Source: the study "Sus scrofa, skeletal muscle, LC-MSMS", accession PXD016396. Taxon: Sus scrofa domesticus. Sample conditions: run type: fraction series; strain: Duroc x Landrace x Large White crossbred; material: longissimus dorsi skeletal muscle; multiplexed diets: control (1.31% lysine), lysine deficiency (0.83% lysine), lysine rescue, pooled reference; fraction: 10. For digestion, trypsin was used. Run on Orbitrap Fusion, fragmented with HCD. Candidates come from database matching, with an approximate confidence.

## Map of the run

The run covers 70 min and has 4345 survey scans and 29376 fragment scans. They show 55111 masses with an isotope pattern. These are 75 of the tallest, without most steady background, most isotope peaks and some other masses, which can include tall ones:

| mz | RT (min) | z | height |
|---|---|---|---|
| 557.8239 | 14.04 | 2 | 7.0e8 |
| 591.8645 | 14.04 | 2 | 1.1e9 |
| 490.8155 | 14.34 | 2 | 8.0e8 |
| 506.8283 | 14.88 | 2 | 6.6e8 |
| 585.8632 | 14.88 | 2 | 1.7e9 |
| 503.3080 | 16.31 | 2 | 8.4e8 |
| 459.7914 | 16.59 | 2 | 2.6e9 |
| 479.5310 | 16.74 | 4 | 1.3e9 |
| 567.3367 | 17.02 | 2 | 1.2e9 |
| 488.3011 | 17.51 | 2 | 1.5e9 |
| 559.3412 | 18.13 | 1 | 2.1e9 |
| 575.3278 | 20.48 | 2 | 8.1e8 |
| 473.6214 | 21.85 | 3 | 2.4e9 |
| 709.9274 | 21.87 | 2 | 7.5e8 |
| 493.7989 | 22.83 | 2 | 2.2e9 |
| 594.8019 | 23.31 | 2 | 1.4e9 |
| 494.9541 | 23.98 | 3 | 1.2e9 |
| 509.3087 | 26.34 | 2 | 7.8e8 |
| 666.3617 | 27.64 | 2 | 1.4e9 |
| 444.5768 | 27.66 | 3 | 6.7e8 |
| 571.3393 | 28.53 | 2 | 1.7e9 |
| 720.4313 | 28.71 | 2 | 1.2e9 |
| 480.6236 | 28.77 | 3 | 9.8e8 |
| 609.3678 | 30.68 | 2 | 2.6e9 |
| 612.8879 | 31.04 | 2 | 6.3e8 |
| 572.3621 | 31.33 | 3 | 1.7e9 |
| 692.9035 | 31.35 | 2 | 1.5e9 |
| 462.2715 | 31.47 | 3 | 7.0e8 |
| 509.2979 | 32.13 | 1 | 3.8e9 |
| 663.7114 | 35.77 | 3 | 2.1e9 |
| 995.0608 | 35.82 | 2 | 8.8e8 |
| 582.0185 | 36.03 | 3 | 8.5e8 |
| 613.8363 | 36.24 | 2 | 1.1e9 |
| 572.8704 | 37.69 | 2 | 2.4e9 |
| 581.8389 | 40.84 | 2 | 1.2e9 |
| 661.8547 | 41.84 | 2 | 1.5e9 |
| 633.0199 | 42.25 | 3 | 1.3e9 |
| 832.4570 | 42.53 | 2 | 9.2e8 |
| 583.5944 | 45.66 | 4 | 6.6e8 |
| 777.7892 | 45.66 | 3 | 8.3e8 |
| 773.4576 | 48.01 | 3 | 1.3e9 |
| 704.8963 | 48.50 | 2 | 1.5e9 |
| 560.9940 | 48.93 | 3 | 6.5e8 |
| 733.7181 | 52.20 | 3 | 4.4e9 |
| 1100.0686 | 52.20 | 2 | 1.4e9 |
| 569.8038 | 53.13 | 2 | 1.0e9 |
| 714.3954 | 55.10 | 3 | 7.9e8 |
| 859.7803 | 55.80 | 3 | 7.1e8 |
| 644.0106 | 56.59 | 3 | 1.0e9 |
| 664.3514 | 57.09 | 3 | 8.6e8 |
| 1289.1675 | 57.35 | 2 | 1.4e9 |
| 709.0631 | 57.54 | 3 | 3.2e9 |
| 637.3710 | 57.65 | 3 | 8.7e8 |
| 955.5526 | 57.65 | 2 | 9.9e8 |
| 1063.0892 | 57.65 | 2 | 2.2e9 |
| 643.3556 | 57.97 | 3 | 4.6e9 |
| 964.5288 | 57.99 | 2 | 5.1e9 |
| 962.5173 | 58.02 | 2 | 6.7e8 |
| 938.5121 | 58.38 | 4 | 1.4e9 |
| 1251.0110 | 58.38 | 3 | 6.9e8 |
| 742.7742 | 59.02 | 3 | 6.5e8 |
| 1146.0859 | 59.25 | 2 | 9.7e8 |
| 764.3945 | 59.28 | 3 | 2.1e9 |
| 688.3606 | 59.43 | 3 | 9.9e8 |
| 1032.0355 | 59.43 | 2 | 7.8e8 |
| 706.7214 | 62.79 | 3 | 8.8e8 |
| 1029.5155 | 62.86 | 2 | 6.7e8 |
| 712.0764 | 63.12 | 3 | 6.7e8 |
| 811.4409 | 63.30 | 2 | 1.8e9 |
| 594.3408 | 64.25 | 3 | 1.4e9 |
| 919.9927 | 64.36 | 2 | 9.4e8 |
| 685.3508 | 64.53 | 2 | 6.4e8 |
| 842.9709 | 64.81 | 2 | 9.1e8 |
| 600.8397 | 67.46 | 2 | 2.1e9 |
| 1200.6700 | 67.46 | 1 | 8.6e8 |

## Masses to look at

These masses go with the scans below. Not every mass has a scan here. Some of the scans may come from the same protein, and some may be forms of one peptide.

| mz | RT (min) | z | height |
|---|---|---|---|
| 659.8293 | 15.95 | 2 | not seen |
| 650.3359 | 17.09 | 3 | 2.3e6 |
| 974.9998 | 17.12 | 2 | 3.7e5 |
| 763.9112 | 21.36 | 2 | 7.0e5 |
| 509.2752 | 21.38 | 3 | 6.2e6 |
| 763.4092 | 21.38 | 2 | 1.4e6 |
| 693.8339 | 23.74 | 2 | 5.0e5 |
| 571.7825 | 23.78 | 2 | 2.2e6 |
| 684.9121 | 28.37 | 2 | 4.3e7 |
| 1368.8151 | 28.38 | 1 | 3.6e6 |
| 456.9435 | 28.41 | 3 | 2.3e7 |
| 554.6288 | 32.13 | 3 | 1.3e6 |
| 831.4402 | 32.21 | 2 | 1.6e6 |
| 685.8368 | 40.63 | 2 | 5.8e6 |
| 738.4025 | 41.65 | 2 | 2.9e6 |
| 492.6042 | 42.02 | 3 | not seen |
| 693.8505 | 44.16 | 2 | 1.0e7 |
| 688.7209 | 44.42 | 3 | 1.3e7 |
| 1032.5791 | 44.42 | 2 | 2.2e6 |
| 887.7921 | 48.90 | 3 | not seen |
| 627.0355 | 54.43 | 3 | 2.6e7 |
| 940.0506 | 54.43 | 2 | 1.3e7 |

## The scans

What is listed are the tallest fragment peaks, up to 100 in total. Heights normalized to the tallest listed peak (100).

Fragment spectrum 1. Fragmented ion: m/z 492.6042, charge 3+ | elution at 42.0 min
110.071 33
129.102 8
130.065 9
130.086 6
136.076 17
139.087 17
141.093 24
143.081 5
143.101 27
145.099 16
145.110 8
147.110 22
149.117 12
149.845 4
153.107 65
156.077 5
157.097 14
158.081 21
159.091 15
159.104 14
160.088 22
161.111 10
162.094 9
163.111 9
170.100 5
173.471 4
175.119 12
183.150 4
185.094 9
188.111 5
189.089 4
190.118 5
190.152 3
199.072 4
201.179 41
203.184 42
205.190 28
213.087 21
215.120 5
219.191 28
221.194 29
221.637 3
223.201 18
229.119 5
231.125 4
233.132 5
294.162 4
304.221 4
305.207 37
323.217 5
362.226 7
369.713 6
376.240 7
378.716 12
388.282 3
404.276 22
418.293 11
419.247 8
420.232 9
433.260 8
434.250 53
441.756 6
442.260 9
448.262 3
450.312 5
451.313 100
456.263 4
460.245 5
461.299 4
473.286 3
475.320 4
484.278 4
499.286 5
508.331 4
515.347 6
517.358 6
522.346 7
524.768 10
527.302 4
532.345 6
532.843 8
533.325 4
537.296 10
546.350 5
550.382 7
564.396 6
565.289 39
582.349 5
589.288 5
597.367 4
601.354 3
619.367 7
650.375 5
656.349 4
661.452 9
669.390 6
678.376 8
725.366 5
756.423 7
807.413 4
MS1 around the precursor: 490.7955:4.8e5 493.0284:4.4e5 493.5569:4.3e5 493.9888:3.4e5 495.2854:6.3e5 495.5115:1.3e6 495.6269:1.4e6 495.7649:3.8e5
Peak assignments:
- 305.207: whole tag
- 434.250: b1
- 451.313: y1
- 456.263: y5++
- 537.296: a2
- 565.289: b2
- 582.349: y2
- 650.375: a3
- 669.390: y3
- 678.376: b3
- 807.413: b4
Best candidate: [iTRAQ8plex]-EMIESMK[iTRAQ8plex]
Confidence in the match: probable, 95%

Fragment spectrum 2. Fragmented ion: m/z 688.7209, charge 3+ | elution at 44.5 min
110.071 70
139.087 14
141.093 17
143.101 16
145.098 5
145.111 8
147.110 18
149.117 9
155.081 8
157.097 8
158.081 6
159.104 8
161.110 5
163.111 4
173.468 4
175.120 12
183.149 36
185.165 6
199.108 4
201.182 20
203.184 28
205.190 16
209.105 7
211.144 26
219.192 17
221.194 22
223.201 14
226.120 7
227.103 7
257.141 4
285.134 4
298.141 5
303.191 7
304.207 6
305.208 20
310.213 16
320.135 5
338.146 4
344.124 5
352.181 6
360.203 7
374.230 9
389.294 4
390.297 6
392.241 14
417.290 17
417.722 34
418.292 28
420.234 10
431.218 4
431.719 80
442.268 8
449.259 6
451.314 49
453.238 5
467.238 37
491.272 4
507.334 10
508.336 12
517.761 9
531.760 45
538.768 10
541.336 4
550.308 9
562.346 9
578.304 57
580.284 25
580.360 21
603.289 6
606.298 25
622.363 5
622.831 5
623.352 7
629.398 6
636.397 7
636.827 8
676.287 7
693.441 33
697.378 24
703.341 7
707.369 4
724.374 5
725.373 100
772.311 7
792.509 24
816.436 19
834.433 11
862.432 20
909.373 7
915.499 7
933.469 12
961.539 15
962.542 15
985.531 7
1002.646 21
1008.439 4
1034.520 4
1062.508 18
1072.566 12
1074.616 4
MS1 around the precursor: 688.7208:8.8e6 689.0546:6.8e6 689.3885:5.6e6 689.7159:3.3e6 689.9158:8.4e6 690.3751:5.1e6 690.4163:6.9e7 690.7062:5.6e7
Peak assignments:
- 110.071: Imm-H
- 183.149: int. PI-CO
- 199.108: int. EP-CO
- 211.144: int. PI
- 227.103: int. EP
- 257.141: int. FH-CO
- 285.134: int. FH
- 298.141: int. AEP
- 310.213: int. PIV
- 320.135: int. HAE-H2O
- 338.146: int. HAE
- 392.241: b1
- 431.719: b5++
- 449.259: b2
- 451.314: y1
- 467.238: b6++
- 531.760: b7++
- 550.308: a3
- 562.346: y2-H2O
- 578.304: b3
- 580.284: b8++
- 580.360: y2
- 636.827: b9++
- 693.441: y3
- 697.378: a4
- 707.369: b4-H2O
- 725.373: b4
- 792.509: y4
- 834.433: a5
- 862.432: b5
- 933.469: b6
- 1002.646: y6
- 1034.520: a7
- 1062.508: b7
Best candidate: [iTRAQ8plex]-SGEFHAEPIVIEK[iTRAQ8plex]
Confidence in the match: confident, 99%

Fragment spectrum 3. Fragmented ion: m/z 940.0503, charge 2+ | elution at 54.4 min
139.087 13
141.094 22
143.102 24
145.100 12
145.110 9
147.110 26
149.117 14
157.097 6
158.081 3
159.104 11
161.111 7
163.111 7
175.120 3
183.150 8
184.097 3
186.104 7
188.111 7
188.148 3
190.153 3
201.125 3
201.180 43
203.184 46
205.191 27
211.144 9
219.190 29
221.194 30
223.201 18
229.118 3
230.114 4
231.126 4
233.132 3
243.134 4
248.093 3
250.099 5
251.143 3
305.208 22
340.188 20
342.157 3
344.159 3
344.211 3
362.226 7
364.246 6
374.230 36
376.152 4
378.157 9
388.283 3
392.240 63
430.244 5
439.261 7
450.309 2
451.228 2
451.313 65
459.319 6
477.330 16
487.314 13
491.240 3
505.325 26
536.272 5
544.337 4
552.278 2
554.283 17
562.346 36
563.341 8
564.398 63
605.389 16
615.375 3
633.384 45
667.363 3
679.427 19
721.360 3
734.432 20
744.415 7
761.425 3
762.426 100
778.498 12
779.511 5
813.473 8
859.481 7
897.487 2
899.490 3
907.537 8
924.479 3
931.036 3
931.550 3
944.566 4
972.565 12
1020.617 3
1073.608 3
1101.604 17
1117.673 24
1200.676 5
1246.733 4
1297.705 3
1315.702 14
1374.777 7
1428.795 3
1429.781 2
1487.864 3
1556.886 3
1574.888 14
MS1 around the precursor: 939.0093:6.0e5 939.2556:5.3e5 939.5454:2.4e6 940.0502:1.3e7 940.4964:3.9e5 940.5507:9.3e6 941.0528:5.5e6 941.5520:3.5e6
Peak assignments:
- 183.150: int. PL-CO
- 211.144: int. PL
- 229.118: int. EV
- 243.134: int. LE
- 340.188: int. EPL
- 364.246: a1
- 392.240: b1
- 451.313: y1
- 477.330: a2
- 487.314: b2-H2O
- 505.325: b2
- 544.337: b3-H2O
- 554.283: int. PLEVD
- 562.346: b3
- 564.398: y2
- 605.389: a4
- 615.375: b4-H2O
- 633.384: b4
- 667.363: int. PLEVDL
- 679.427: y3
- 734.432: a5
- 744.415: b5-H2O
- 762.426: b5
- 778.498: y4
- 859.481: b6
- 907.537: y5
- 931.036: prec-H2O++
- 931.550: prec-NH3++
- 944.566: a7
- 972.565: b7
- 1020.617: y6
- 1073.608: a8
- 1101.604: b8
- 1117.673: y7
- 1200.676: b9
- 1246.733: y8
- 1297.705: b10-H2O
- 1315.702: b10
- 1374.777: y10
- 1428.795: b11
- 1487.864: y11
Best candidate: [iTRAQ8plex]-SLGAEPLEVDLK[iTRAQ8plex]
Confidence in the match: confident, 99%

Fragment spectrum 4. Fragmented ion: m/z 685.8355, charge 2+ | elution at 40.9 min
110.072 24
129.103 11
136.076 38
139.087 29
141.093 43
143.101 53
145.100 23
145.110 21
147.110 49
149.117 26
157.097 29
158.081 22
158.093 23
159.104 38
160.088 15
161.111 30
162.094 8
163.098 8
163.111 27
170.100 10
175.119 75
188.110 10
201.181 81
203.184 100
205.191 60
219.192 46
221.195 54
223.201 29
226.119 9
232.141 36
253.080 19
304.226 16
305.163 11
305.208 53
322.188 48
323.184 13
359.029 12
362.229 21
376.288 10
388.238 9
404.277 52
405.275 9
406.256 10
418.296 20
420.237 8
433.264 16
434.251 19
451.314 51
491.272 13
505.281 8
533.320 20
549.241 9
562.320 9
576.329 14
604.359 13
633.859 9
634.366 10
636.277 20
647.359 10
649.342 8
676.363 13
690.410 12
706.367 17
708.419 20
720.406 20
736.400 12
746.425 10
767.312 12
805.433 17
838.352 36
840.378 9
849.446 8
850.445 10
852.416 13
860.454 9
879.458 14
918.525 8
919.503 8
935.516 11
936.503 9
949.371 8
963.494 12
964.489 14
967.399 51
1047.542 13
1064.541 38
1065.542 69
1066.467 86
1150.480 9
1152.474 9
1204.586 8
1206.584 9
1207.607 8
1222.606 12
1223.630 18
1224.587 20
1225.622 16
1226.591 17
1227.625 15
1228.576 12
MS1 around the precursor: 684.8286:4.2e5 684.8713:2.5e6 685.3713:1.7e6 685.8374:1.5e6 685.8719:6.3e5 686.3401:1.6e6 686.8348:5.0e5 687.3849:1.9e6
Peak assignments:
- 158.093: y1-NH3
- 175.119: y1
- 232.141: y2
- 376.288: a1
- 404.277: b1
- 533.320: b2
- 549.241: y5
- 604.359: b3
- 636.277: y6
- 767.312: y7
- 838.352: y8
- 879.458: b6
- 949.371: y9-H2O
- 967.399: y9
Best candidate: [iTRAQ8plex]-VEAMSGMEGR
Confidence in the match: confident, 99%

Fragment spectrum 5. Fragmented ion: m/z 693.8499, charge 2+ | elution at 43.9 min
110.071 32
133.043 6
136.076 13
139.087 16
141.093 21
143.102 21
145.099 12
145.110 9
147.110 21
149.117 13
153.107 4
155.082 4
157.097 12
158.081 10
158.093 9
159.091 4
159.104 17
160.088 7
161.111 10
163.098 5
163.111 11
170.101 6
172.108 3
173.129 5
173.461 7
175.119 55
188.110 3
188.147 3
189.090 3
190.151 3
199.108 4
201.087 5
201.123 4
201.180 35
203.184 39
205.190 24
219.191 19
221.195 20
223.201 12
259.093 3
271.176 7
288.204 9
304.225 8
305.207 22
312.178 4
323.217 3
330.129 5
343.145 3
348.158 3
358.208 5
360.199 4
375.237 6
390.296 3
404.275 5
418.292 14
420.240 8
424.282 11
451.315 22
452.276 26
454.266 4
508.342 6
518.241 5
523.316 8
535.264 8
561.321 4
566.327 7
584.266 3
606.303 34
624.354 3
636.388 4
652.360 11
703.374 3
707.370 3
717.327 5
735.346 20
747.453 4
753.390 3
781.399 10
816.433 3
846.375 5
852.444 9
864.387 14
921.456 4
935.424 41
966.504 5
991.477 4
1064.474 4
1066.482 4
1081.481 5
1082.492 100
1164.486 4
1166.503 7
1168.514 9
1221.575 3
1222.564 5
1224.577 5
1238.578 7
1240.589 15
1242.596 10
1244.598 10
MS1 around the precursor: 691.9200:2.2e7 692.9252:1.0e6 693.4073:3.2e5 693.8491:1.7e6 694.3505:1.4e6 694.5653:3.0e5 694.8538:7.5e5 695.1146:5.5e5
Peak assignments:
- 133.043: Imm-C(cam)
- 158.093: y1-NH3
- 175.119: y1
- 271.176: y2-NH3
- 288.204: y2
- 330.129: int. AEE
- 358.208: y3-NH3
- 375.237: y3
- 424.282: a1
- 452.276: b1
- 518.241: y4-NH3
- 523.316: b2
- 535.264: y4
- 606.303: y5
- 624.354: a3
- 652.360: b3
- 717.327: y6-H2O
- 735.346: y6
- 781.399: b4
- 846.375: y7-H2O
- 852.444: b5
- 864.387: y7
- 935.424: y8
- 1081.481: b7-H2O
Best candidate: [iTRAQ8plex]-FAEEAC[Carbamidomethyl]SLR
Confidence in the match: confident, 99%

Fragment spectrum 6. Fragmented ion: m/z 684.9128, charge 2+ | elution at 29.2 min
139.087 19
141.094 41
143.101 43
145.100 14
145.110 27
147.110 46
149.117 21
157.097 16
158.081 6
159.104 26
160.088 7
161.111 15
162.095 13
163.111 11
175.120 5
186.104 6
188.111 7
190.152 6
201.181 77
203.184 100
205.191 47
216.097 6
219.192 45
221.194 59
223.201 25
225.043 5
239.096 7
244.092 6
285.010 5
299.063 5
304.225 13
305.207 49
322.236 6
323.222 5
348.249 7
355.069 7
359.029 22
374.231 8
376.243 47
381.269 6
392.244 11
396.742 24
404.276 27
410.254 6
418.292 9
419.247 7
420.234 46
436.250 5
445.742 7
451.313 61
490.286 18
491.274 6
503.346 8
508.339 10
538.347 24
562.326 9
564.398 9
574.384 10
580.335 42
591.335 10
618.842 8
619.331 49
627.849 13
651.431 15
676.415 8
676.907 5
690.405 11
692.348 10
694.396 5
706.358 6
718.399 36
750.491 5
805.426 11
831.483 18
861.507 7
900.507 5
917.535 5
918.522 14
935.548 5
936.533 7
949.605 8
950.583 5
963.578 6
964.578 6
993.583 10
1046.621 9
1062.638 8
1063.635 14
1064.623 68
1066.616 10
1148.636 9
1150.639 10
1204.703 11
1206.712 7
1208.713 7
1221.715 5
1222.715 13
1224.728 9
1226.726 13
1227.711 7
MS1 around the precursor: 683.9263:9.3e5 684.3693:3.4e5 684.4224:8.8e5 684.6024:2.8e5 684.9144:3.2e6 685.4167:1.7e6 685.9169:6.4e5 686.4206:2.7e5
Peak assignments:
- 348.249: a1
- 376.243: b1
- 451.313: y1
- 490.286: b2
- 538.347: y2
- 591.335: a3
- 619.331: b3
- 651.431: y3
- 690.405: a4
- 718.399: b4
- 750.491: y4
- 831.483: b5
- 900.507: b6-H2O
- 918.522: b6
- 993.583: y6
Best candidate: [iTRAQ8plex]-ANEVISK[iTRAQ8plex]
Confidence in the match: confident, 98%

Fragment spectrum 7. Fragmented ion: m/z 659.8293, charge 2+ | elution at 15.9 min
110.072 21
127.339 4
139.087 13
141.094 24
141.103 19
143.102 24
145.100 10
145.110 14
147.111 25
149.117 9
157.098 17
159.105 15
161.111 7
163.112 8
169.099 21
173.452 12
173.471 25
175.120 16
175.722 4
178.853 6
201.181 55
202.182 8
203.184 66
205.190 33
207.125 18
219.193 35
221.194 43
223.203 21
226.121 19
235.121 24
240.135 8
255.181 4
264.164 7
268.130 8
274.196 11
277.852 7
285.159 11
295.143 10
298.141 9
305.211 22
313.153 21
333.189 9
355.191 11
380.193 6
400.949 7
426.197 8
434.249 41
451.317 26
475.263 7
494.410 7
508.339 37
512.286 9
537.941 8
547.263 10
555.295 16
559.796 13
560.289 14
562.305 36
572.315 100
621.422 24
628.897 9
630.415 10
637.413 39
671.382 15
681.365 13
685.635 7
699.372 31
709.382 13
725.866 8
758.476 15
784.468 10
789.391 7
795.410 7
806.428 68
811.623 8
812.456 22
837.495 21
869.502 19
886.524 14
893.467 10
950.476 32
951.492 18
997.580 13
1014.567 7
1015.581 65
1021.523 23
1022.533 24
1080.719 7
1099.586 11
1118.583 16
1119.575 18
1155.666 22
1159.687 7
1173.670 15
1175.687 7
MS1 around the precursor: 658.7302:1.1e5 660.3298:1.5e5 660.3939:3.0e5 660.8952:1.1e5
Peak assignments:
- 110.072: Imm-H
- 175.120: y1
- 226.121: int. PAG
- 240.135: int. APA
- 298.141: b3
- 313.153: int. PAGS
- 333.189: y3
- 355.191: y7++
- 426.197: b5
- 475.263: y5
- 547.263: int. PAGSPH
- 555.295: y6-NH3
- 559.796: y12++
- 572.315: y6
- 709.382: y7
- 789.391: y8-NH3
- 806.428: y8
- 893.467: y9
- 950.476: y10
- 1021.523: y11
- 1022.533: y11 isotope
- 1118.583: y12
Best candidate: [Acetyl]-SAPAGSPHPAASAR
Confidence in the match: confident, 99%

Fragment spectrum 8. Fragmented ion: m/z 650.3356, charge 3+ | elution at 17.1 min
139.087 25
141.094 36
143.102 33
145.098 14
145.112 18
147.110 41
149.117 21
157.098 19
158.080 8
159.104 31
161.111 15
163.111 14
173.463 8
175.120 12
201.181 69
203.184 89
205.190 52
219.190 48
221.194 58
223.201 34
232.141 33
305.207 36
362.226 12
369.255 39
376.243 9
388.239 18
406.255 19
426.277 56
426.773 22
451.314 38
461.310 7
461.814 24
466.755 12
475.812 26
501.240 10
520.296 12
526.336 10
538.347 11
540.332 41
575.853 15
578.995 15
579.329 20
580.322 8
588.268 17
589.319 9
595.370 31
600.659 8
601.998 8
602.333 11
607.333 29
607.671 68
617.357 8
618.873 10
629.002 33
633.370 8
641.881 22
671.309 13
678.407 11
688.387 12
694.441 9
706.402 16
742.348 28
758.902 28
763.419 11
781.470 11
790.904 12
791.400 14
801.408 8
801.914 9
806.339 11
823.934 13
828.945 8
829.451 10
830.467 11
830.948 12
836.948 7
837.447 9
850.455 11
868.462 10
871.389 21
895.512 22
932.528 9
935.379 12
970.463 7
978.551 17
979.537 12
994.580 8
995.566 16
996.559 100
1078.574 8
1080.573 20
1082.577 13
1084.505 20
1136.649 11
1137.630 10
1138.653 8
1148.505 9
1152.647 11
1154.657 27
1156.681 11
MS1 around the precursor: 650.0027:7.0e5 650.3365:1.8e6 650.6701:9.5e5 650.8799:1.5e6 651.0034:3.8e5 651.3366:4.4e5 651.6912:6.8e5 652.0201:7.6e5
Peak assignments:
- 175.120: y1
- 232.141: y2
- 369.255: b1++
- 426.277: b2++
- 475.812: b3++
- 501.240: y5-CH4SO
- 540.332: b4++
- 575.853: b5++
- 588.268: y6-CH4SO
- 629.002: prec-CH4SO+++
- 806.339: y8-CH4SO
- 935.379: y9-CH4SO
Best candidate: [iTRAQ8plex]-K[iTRAQ8plex]NVEAM[Oxidation]SGM[Oxidation]EGR
Confidence in the match: probable, 90%

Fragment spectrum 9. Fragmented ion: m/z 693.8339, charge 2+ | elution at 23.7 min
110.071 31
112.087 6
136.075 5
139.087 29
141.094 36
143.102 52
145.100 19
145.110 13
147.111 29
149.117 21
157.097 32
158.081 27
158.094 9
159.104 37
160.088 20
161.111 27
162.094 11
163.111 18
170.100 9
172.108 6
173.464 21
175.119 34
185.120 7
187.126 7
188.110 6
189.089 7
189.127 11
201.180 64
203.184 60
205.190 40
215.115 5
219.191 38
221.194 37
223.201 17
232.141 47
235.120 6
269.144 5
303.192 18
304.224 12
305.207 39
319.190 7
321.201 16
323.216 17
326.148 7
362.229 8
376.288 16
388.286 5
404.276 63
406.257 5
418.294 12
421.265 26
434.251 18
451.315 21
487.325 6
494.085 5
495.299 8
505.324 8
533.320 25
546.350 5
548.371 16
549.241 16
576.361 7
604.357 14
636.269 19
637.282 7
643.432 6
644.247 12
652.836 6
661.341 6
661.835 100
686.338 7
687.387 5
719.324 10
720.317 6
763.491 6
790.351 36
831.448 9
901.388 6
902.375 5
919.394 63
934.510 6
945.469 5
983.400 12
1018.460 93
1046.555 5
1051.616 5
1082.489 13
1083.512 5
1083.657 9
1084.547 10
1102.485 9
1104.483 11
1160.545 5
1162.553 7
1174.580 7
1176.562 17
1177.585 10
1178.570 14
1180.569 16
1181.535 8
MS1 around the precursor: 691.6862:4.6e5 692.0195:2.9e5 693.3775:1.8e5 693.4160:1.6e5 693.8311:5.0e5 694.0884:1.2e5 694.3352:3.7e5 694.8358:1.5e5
Against scan 4, the neutral mass is about 16.00 Da heavier. The peaks in common include that scan's b1, b2, b3, y1, y2, y5 and y6. Shifted by that mass: that scan's y9 to 983.400.
Peak assignments:
- 112.087: Imm-R-NH3
- 158.094: y1-NH3
- 175.119: y1
- 215.115: y2-NH3
- 232.141: y2
- 376.288: a1
- 404.276: b1
- 505.324: a2
- 533.320: b2
- 549.241: y5
- 576.361: a3
- 604.357: b3
- 636.269: y6
- 661.835: prec-CH4SO++
- 790.351: y8-CH4SO
- 831.448: b6-CH4SO
- 919.394: y9-CH4SO
- 983.400: y9
Best candidate: [iTRAQ8plex]-VEAM[Oxidation]SGMEGR
Confidence in the match: confident, 99%

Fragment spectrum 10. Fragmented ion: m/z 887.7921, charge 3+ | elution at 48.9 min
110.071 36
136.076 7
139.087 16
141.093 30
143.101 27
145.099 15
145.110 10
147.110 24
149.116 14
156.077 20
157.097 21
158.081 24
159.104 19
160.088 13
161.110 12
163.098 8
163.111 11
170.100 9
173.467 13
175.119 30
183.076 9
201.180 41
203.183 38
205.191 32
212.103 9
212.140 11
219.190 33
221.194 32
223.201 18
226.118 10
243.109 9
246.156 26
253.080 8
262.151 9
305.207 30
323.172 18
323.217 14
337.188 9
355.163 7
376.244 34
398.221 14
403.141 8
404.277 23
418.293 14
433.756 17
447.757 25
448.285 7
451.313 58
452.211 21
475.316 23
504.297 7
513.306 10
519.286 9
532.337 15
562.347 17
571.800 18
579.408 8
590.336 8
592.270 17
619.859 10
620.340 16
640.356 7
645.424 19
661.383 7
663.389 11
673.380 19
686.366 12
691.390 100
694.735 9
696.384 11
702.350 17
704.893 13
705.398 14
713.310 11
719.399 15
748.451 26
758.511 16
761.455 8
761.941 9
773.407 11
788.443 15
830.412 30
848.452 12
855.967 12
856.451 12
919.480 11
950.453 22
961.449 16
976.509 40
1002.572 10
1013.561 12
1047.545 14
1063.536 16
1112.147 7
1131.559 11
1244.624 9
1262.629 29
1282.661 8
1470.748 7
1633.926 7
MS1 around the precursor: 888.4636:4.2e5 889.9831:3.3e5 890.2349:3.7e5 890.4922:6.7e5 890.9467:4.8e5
Peak assignments:
- 175.119: y1
- 262.151: y2
- 323.172: int. PPQ
- 355.163: int. PQE
- 376.244: b1
- 452.211: int. EPPQ
- 475.316: b2
- 519.286: y5
- 562.347: b3
- 620.340: y6
- 673.380: b4-H2O
- 691.390: b4
- 719.399: y7
- 788.443: b5
- 848.452: y8
- 919.480: y9
- 976.509: y10
- 1013.561: b7
- 1047.545: y11
- 1131.559: y12-NH3
- 1244.624: y14-H2O
- 1262.629: y14
- 1282.661: b10-H2O
Best candidate: [iTRAQ8plex]-AVSEPPQEASVGGTAGAEVTSGLSR
Confidence in the match: confident, 99%

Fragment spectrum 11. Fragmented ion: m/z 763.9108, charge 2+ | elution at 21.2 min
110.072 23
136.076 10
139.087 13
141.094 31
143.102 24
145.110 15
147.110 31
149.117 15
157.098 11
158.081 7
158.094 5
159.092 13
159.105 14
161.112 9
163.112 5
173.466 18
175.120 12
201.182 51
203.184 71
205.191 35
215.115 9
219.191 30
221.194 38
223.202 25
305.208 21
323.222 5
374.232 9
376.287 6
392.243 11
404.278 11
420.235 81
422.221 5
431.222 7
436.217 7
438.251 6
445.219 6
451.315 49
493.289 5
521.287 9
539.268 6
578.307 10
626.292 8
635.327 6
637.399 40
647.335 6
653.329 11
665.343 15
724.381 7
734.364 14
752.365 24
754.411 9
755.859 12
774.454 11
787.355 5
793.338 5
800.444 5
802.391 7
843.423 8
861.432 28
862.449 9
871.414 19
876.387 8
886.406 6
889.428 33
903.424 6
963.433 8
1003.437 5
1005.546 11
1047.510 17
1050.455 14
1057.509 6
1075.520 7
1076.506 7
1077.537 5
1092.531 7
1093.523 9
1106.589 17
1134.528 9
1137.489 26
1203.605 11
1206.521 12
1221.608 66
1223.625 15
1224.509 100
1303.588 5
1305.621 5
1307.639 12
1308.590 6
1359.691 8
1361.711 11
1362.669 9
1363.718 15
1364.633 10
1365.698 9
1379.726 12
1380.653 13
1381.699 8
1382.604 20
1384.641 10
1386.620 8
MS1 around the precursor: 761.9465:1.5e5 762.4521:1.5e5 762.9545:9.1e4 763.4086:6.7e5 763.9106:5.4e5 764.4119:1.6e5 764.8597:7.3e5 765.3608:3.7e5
Peak assignments:
- 110.072: Imm-H
- 159.092: Imm-W
- 392.243: a1
- 420.235: b1
- 436.217: b6-H2O++
- 445.219: b6++
- 451.315: y1
- 493.289: a2
- 521.287: b2
- 578.307: b3
- 637.399: y2
- 647.335: b4-H2O
- 665.343: b4
- 724.381: a5
- 734.364: b5-H2O
- 752.365: b5
- 754.411: prec-H2O++
- 774.454: y3
- 861.432: a6
- 871.414: b6-H2O
- 889.428: b6
- 1005.546: y6
- 1047.510: a7
- 1057.509: b7-H2O
- 1075.520: b7
- 1106.589: y7
Best candidate: [iTRAQ8plex]-DTGSSHWK[iTRAQ8plex] selected as M+1
Confidence in the match: confident, 99%

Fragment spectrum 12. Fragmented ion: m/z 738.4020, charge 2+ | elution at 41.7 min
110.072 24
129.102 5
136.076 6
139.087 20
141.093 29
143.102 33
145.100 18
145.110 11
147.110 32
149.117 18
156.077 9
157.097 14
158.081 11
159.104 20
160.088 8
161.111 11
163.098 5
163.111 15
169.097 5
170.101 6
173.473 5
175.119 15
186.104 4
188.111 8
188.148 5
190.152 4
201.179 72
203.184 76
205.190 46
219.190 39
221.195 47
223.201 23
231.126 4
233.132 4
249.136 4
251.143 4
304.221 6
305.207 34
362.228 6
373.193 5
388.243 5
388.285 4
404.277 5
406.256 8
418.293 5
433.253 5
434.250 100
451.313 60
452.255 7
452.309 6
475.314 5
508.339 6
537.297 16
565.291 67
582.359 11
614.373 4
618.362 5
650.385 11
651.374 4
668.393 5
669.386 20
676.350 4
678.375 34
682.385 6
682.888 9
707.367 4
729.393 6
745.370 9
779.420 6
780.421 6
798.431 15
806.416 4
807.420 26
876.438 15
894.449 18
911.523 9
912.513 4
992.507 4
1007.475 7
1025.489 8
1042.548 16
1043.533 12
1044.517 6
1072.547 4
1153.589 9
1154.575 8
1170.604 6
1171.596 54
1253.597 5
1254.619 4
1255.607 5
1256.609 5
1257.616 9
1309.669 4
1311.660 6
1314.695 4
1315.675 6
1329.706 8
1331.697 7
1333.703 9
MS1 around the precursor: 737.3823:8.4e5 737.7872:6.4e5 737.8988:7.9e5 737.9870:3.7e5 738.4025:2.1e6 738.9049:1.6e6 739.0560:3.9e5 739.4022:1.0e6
Same neutral mass as scan 1, at another charge and at about the same time. Recurring here: that scan's b1, b2, b3, b4, y1, y2 and y3.
Peak assignments:
- 406.256: a1
- 434.250: b1
- 451.313: y1
- 537.297: a2
- 565.291: b2
- 582.359: y2
- 650.385: a3
- 651.374: y3-H2O
- 669.386: y3
- 678.375: b3
- 729.393: prec-H2O++
- 779.420: a4
- 780.421: y4-H2O
- 798.431: y4
- 807.420: b4
- 876.438: b5-H2O
- 894.449: b5
- 911.523: y5
- 1007.475: b6-H2O
- 1025.489: b6
- 1042.548: y6
Best candidate: [iTRAQ8plex]-EMIESMK[iTRAQ8plex]
Confidence in the match: confident, 99%

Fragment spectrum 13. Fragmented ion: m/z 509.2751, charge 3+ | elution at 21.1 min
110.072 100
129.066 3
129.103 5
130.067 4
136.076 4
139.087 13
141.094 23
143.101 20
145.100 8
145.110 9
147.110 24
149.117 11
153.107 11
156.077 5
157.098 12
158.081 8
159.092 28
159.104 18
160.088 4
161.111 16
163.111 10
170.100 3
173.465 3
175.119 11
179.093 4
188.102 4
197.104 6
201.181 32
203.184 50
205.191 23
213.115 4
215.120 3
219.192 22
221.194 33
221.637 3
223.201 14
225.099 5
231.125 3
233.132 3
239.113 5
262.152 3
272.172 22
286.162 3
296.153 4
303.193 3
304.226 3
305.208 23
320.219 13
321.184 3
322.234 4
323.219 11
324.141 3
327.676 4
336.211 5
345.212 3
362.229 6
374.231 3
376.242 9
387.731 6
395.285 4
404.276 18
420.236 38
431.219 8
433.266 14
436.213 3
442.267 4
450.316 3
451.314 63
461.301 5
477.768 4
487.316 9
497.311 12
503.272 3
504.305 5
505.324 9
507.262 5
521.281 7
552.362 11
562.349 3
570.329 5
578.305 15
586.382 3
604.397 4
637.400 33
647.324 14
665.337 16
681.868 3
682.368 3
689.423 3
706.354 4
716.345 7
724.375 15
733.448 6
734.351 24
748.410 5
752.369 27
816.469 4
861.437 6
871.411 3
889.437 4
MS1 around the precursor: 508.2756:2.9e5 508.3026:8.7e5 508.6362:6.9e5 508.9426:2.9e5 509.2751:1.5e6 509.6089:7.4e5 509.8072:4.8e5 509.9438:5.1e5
Peak assignments:
- 110.072: Imm-H
- 159.092: Imm-W
- 305.208: whole tag
- 387.731: y3++
- 420.236: b1
- 436.213: b6-H2O++
- 451.314: y1
- 503.272: y6++
- 521.281: b2
- 578.305: b3
- 637.400: y2
- 647.324: b4-H2O
- 665.337: b4
- 724.375: a5
- 734.351: b5-H2O
- 752.369: b5
- 861.437: a6
- 871.411: b6-H2O
- 889.437: b6
Best candidate: [iTRAQ8plex]-DTGSSHWK[iTRAQ8plex]
Confidence in the match: confident, 99%

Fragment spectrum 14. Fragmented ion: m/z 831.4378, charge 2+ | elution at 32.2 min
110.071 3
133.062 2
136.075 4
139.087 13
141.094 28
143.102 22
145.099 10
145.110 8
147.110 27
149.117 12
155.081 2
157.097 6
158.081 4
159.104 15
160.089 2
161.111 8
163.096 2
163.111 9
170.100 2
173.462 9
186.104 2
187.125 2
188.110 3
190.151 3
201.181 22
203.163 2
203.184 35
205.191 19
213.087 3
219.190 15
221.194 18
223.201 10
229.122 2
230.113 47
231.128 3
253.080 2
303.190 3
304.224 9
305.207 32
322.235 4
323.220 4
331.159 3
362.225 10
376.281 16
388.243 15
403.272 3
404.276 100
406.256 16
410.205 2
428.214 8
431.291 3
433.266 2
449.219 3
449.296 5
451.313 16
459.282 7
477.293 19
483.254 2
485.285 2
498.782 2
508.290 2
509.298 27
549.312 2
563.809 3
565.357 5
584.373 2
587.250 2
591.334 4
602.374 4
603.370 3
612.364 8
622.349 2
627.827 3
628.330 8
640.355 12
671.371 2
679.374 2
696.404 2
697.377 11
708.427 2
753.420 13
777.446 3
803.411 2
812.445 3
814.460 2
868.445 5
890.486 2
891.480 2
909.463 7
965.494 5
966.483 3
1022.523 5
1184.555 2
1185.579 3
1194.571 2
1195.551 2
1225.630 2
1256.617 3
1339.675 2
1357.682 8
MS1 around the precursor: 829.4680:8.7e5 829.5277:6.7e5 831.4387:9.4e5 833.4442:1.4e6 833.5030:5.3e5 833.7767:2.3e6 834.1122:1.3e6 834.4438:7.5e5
Peak assignments:
- 136.075: Imm-Y
- 406.256: b1
- 449.296: a2
- 451.313: y1
- 459.282: b2-H2O
- 477.293: b2
- 483.254: y6++
- 565.357: y2
- 612.364: a3
- 622.349: b3-H2O
- 640.355: b3
- 679.374: b4-H2O
- 696.404: y3
- 697.377: b4
- 753.420: y4
- 868.445: y5
- 909.463: b6
- 965.494: y6
- 966.483: b7
- 1022.523: y7
- 1185.579: y8
- 1256.617: y9
Best candidate: [iTRAQ8plex]-TAYGPN[Deamidated]GMNK[iTRAQ8plex]
Confidence in the match: confident, 99%

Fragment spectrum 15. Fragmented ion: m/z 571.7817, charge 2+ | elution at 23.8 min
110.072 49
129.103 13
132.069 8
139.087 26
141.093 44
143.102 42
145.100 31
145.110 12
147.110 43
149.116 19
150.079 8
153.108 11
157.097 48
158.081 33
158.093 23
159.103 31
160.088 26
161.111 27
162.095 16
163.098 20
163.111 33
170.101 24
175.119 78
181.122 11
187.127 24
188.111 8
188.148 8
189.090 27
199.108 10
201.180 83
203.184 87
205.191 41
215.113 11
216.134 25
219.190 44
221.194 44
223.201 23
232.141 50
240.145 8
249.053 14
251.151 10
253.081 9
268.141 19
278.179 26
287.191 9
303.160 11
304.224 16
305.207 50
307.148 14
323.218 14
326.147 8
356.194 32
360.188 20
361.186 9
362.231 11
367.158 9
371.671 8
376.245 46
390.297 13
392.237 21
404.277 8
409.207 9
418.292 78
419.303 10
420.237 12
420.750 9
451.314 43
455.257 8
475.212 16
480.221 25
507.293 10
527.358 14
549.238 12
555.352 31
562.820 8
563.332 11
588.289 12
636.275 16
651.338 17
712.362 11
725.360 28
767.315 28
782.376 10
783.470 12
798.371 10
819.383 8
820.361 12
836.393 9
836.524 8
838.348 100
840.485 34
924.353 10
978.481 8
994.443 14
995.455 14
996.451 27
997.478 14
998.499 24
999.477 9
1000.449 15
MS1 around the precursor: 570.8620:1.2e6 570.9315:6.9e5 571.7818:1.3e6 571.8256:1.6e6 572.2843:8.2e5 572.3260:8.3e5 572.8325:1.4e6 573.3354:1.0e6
Compared with scan 4, the neutral mass is about 228.11 Da lighter. Recurring here: scan 4's y1, y2, y5, y6 and y7. Shifted by that mass: that scan's b3 to 376.245 (b1 here), b6 to 651.338 (b4 here).
Peak assignments:
- 158.093: y1-NH3
- 175.119: y1
- 215.113: y2-NH3
- 232.141: y2
- 361.186: y3
- 376.245: b1
- 507.293: b2
- 549.238: y5
- 636.275: y6
- 651.338: b4
- 767.315: y7
- 782.376: b5
Best candidate: [iTRAQ8plex]-AMSGMEGR
Confidence in the match: probable, 85%

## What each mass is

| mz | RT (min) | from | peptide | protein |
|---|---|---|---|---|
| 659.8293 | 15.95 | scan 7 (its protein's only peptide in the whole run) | [Acetyl]-SAPAGSPHPAASAR | SEC24B (rests on one peptide) |
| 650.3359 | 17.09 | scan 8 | [iTRAQ8plex]-K[iTRAQ8plex]NVEAM[Oxidation]SGM[Oxidation]EGR | TNNI1 |
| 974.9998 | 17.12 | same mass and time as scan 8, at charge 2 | [iTRAQ8plex]-K[iTRAQ8plex]NVEAM[Oxidation]SGM[Oxidation]EGR | TNNI1 |
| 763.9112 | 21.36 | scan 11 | [iTRAQ8plex]-DTGSSHWK[iTRAQ8plex] selected as M+1 | IF rod domain-containing protein (A0A8D1IC22) |
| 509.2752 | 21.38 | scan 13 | [iTRAQ8plex]-DTGSSHWK[iTRAQ8plex] | IF rod domain-containing protein (A0A8D1IC22) |
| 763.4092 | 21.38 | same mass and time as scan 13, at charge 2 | [iTRAQ8plex]-DTGSSHWK[iTRAQ8plex] | IF rod domain-containing protein (A0A8D1IC22) |
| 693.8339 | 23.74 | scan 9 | [iTRAQ8plex]-VEAM[Oxidation]SGMEGR | TNNI1 |
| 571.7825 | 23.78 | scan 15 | [iTRAQ8plex]-AMSGMEGR | TNNI1 |
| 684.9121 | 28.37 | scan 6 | [iTRAQ8plex]-ANEVISK[iTRAQ8plex] | T-complex protein 1 subunit theta (A0A480YFM9) |
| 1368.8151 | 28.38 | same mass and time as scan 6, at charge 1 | [iTRAQ8plex]-ANEVISK[iTRAQ8plex] | T-complex protein 1 subunit theta (A0A480YFM9) |
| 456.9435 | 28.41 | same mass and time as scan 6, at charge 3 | [iTRAQ8plex]-ANEVISK[iTRAQ8plex] | T-complex protein 1 subunit theta (A0A480YFM9) |
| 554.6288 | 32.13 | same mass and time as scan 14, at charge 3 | [iTRAQ8plex]-TAYGPN[Deamidated]GMNK[iTRAQ8plex] | T-complex protein 1 subunit theta (A0A480YFM9) |
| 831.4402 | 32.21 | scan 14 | [iTRAQ8plex]-TAYGPN[Deamidated]GMNK[iTRAQ8plex] | T-complex protein 1 subunit theta (A0A480YFM9) |
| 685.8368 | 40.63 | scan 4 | [iTRAQ8plex]-VEAMSGMEGR | TNNI1 |
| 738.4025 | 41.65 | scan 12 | [iTRAQ8plex]-EMIESMK[iTRAQ8plex] | NNT |
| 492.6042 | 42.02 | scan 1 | [iTRAQ8plex]-EMIESMK[iTRAQ8plex] | NNT |
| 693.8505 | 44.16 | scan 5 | [iTRAQ8plex]-FAEEAC[Carbamidomethyl]SLR | IF rod domain-containing protein (A0A8D1IC22) |
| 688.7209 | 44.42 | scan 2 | [iTRAQ8plex]-SGEFHAEPIVIEK[iTRAQ8plex] | IF rod domain-containing protein (A0A8D1IC22) |
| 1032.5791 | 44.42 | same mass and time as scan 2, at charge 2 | [iTRAQ8plex]-SGEFHAEPIVIEK[iTRAQ8plex] | IF rod domain-containing protein (A0A8D1IC22) |
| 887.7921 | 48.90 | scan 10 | [iTRAQ8plex]-AVSEPPQEASVGGTAGAEVTSGLSR | IF rod domain-containing protein (A0A8D1IC22) |
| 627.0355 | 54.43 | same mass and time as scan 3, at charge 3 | [iTRAQ8plex]-SLGAEPLEVDLK[iTRAQ8plex] | NNT |
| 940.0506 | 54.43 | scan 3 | [iTRAQ8plex]-SLGAEPLEVDLK[iTRAQ8plex] | NNT |

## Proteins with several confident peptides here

- Scans 1, 3 and 12: 2 peptides of NAD(P) transhydrogenase, mitochondrial (NNT, A0A8D0XT88). These scans cover residues 295-306 and 359-365 of its 1113 residues.
- Scans 2, 5, 10, 11 and 13: 4 peptides of IF rod domain-containing protein (A0A8D1IC22). These scans cover residues 60-68, 893-900, 905-917 and 1361-1385 of its 1561 residues.
- Scans 4, 8, 9 and 15: 3 peptides of Troponin I, cardiac muscle (TNNI1, A0A8D0PVN4). These scans cover residues 283-294 of its 307 residues.
- Scans 6 and 14: 2 peptides of T-complex protein 1 subunit theta (A0A480YFM9). These scans cover residues 45-54 and 468-474 of its 556 residues.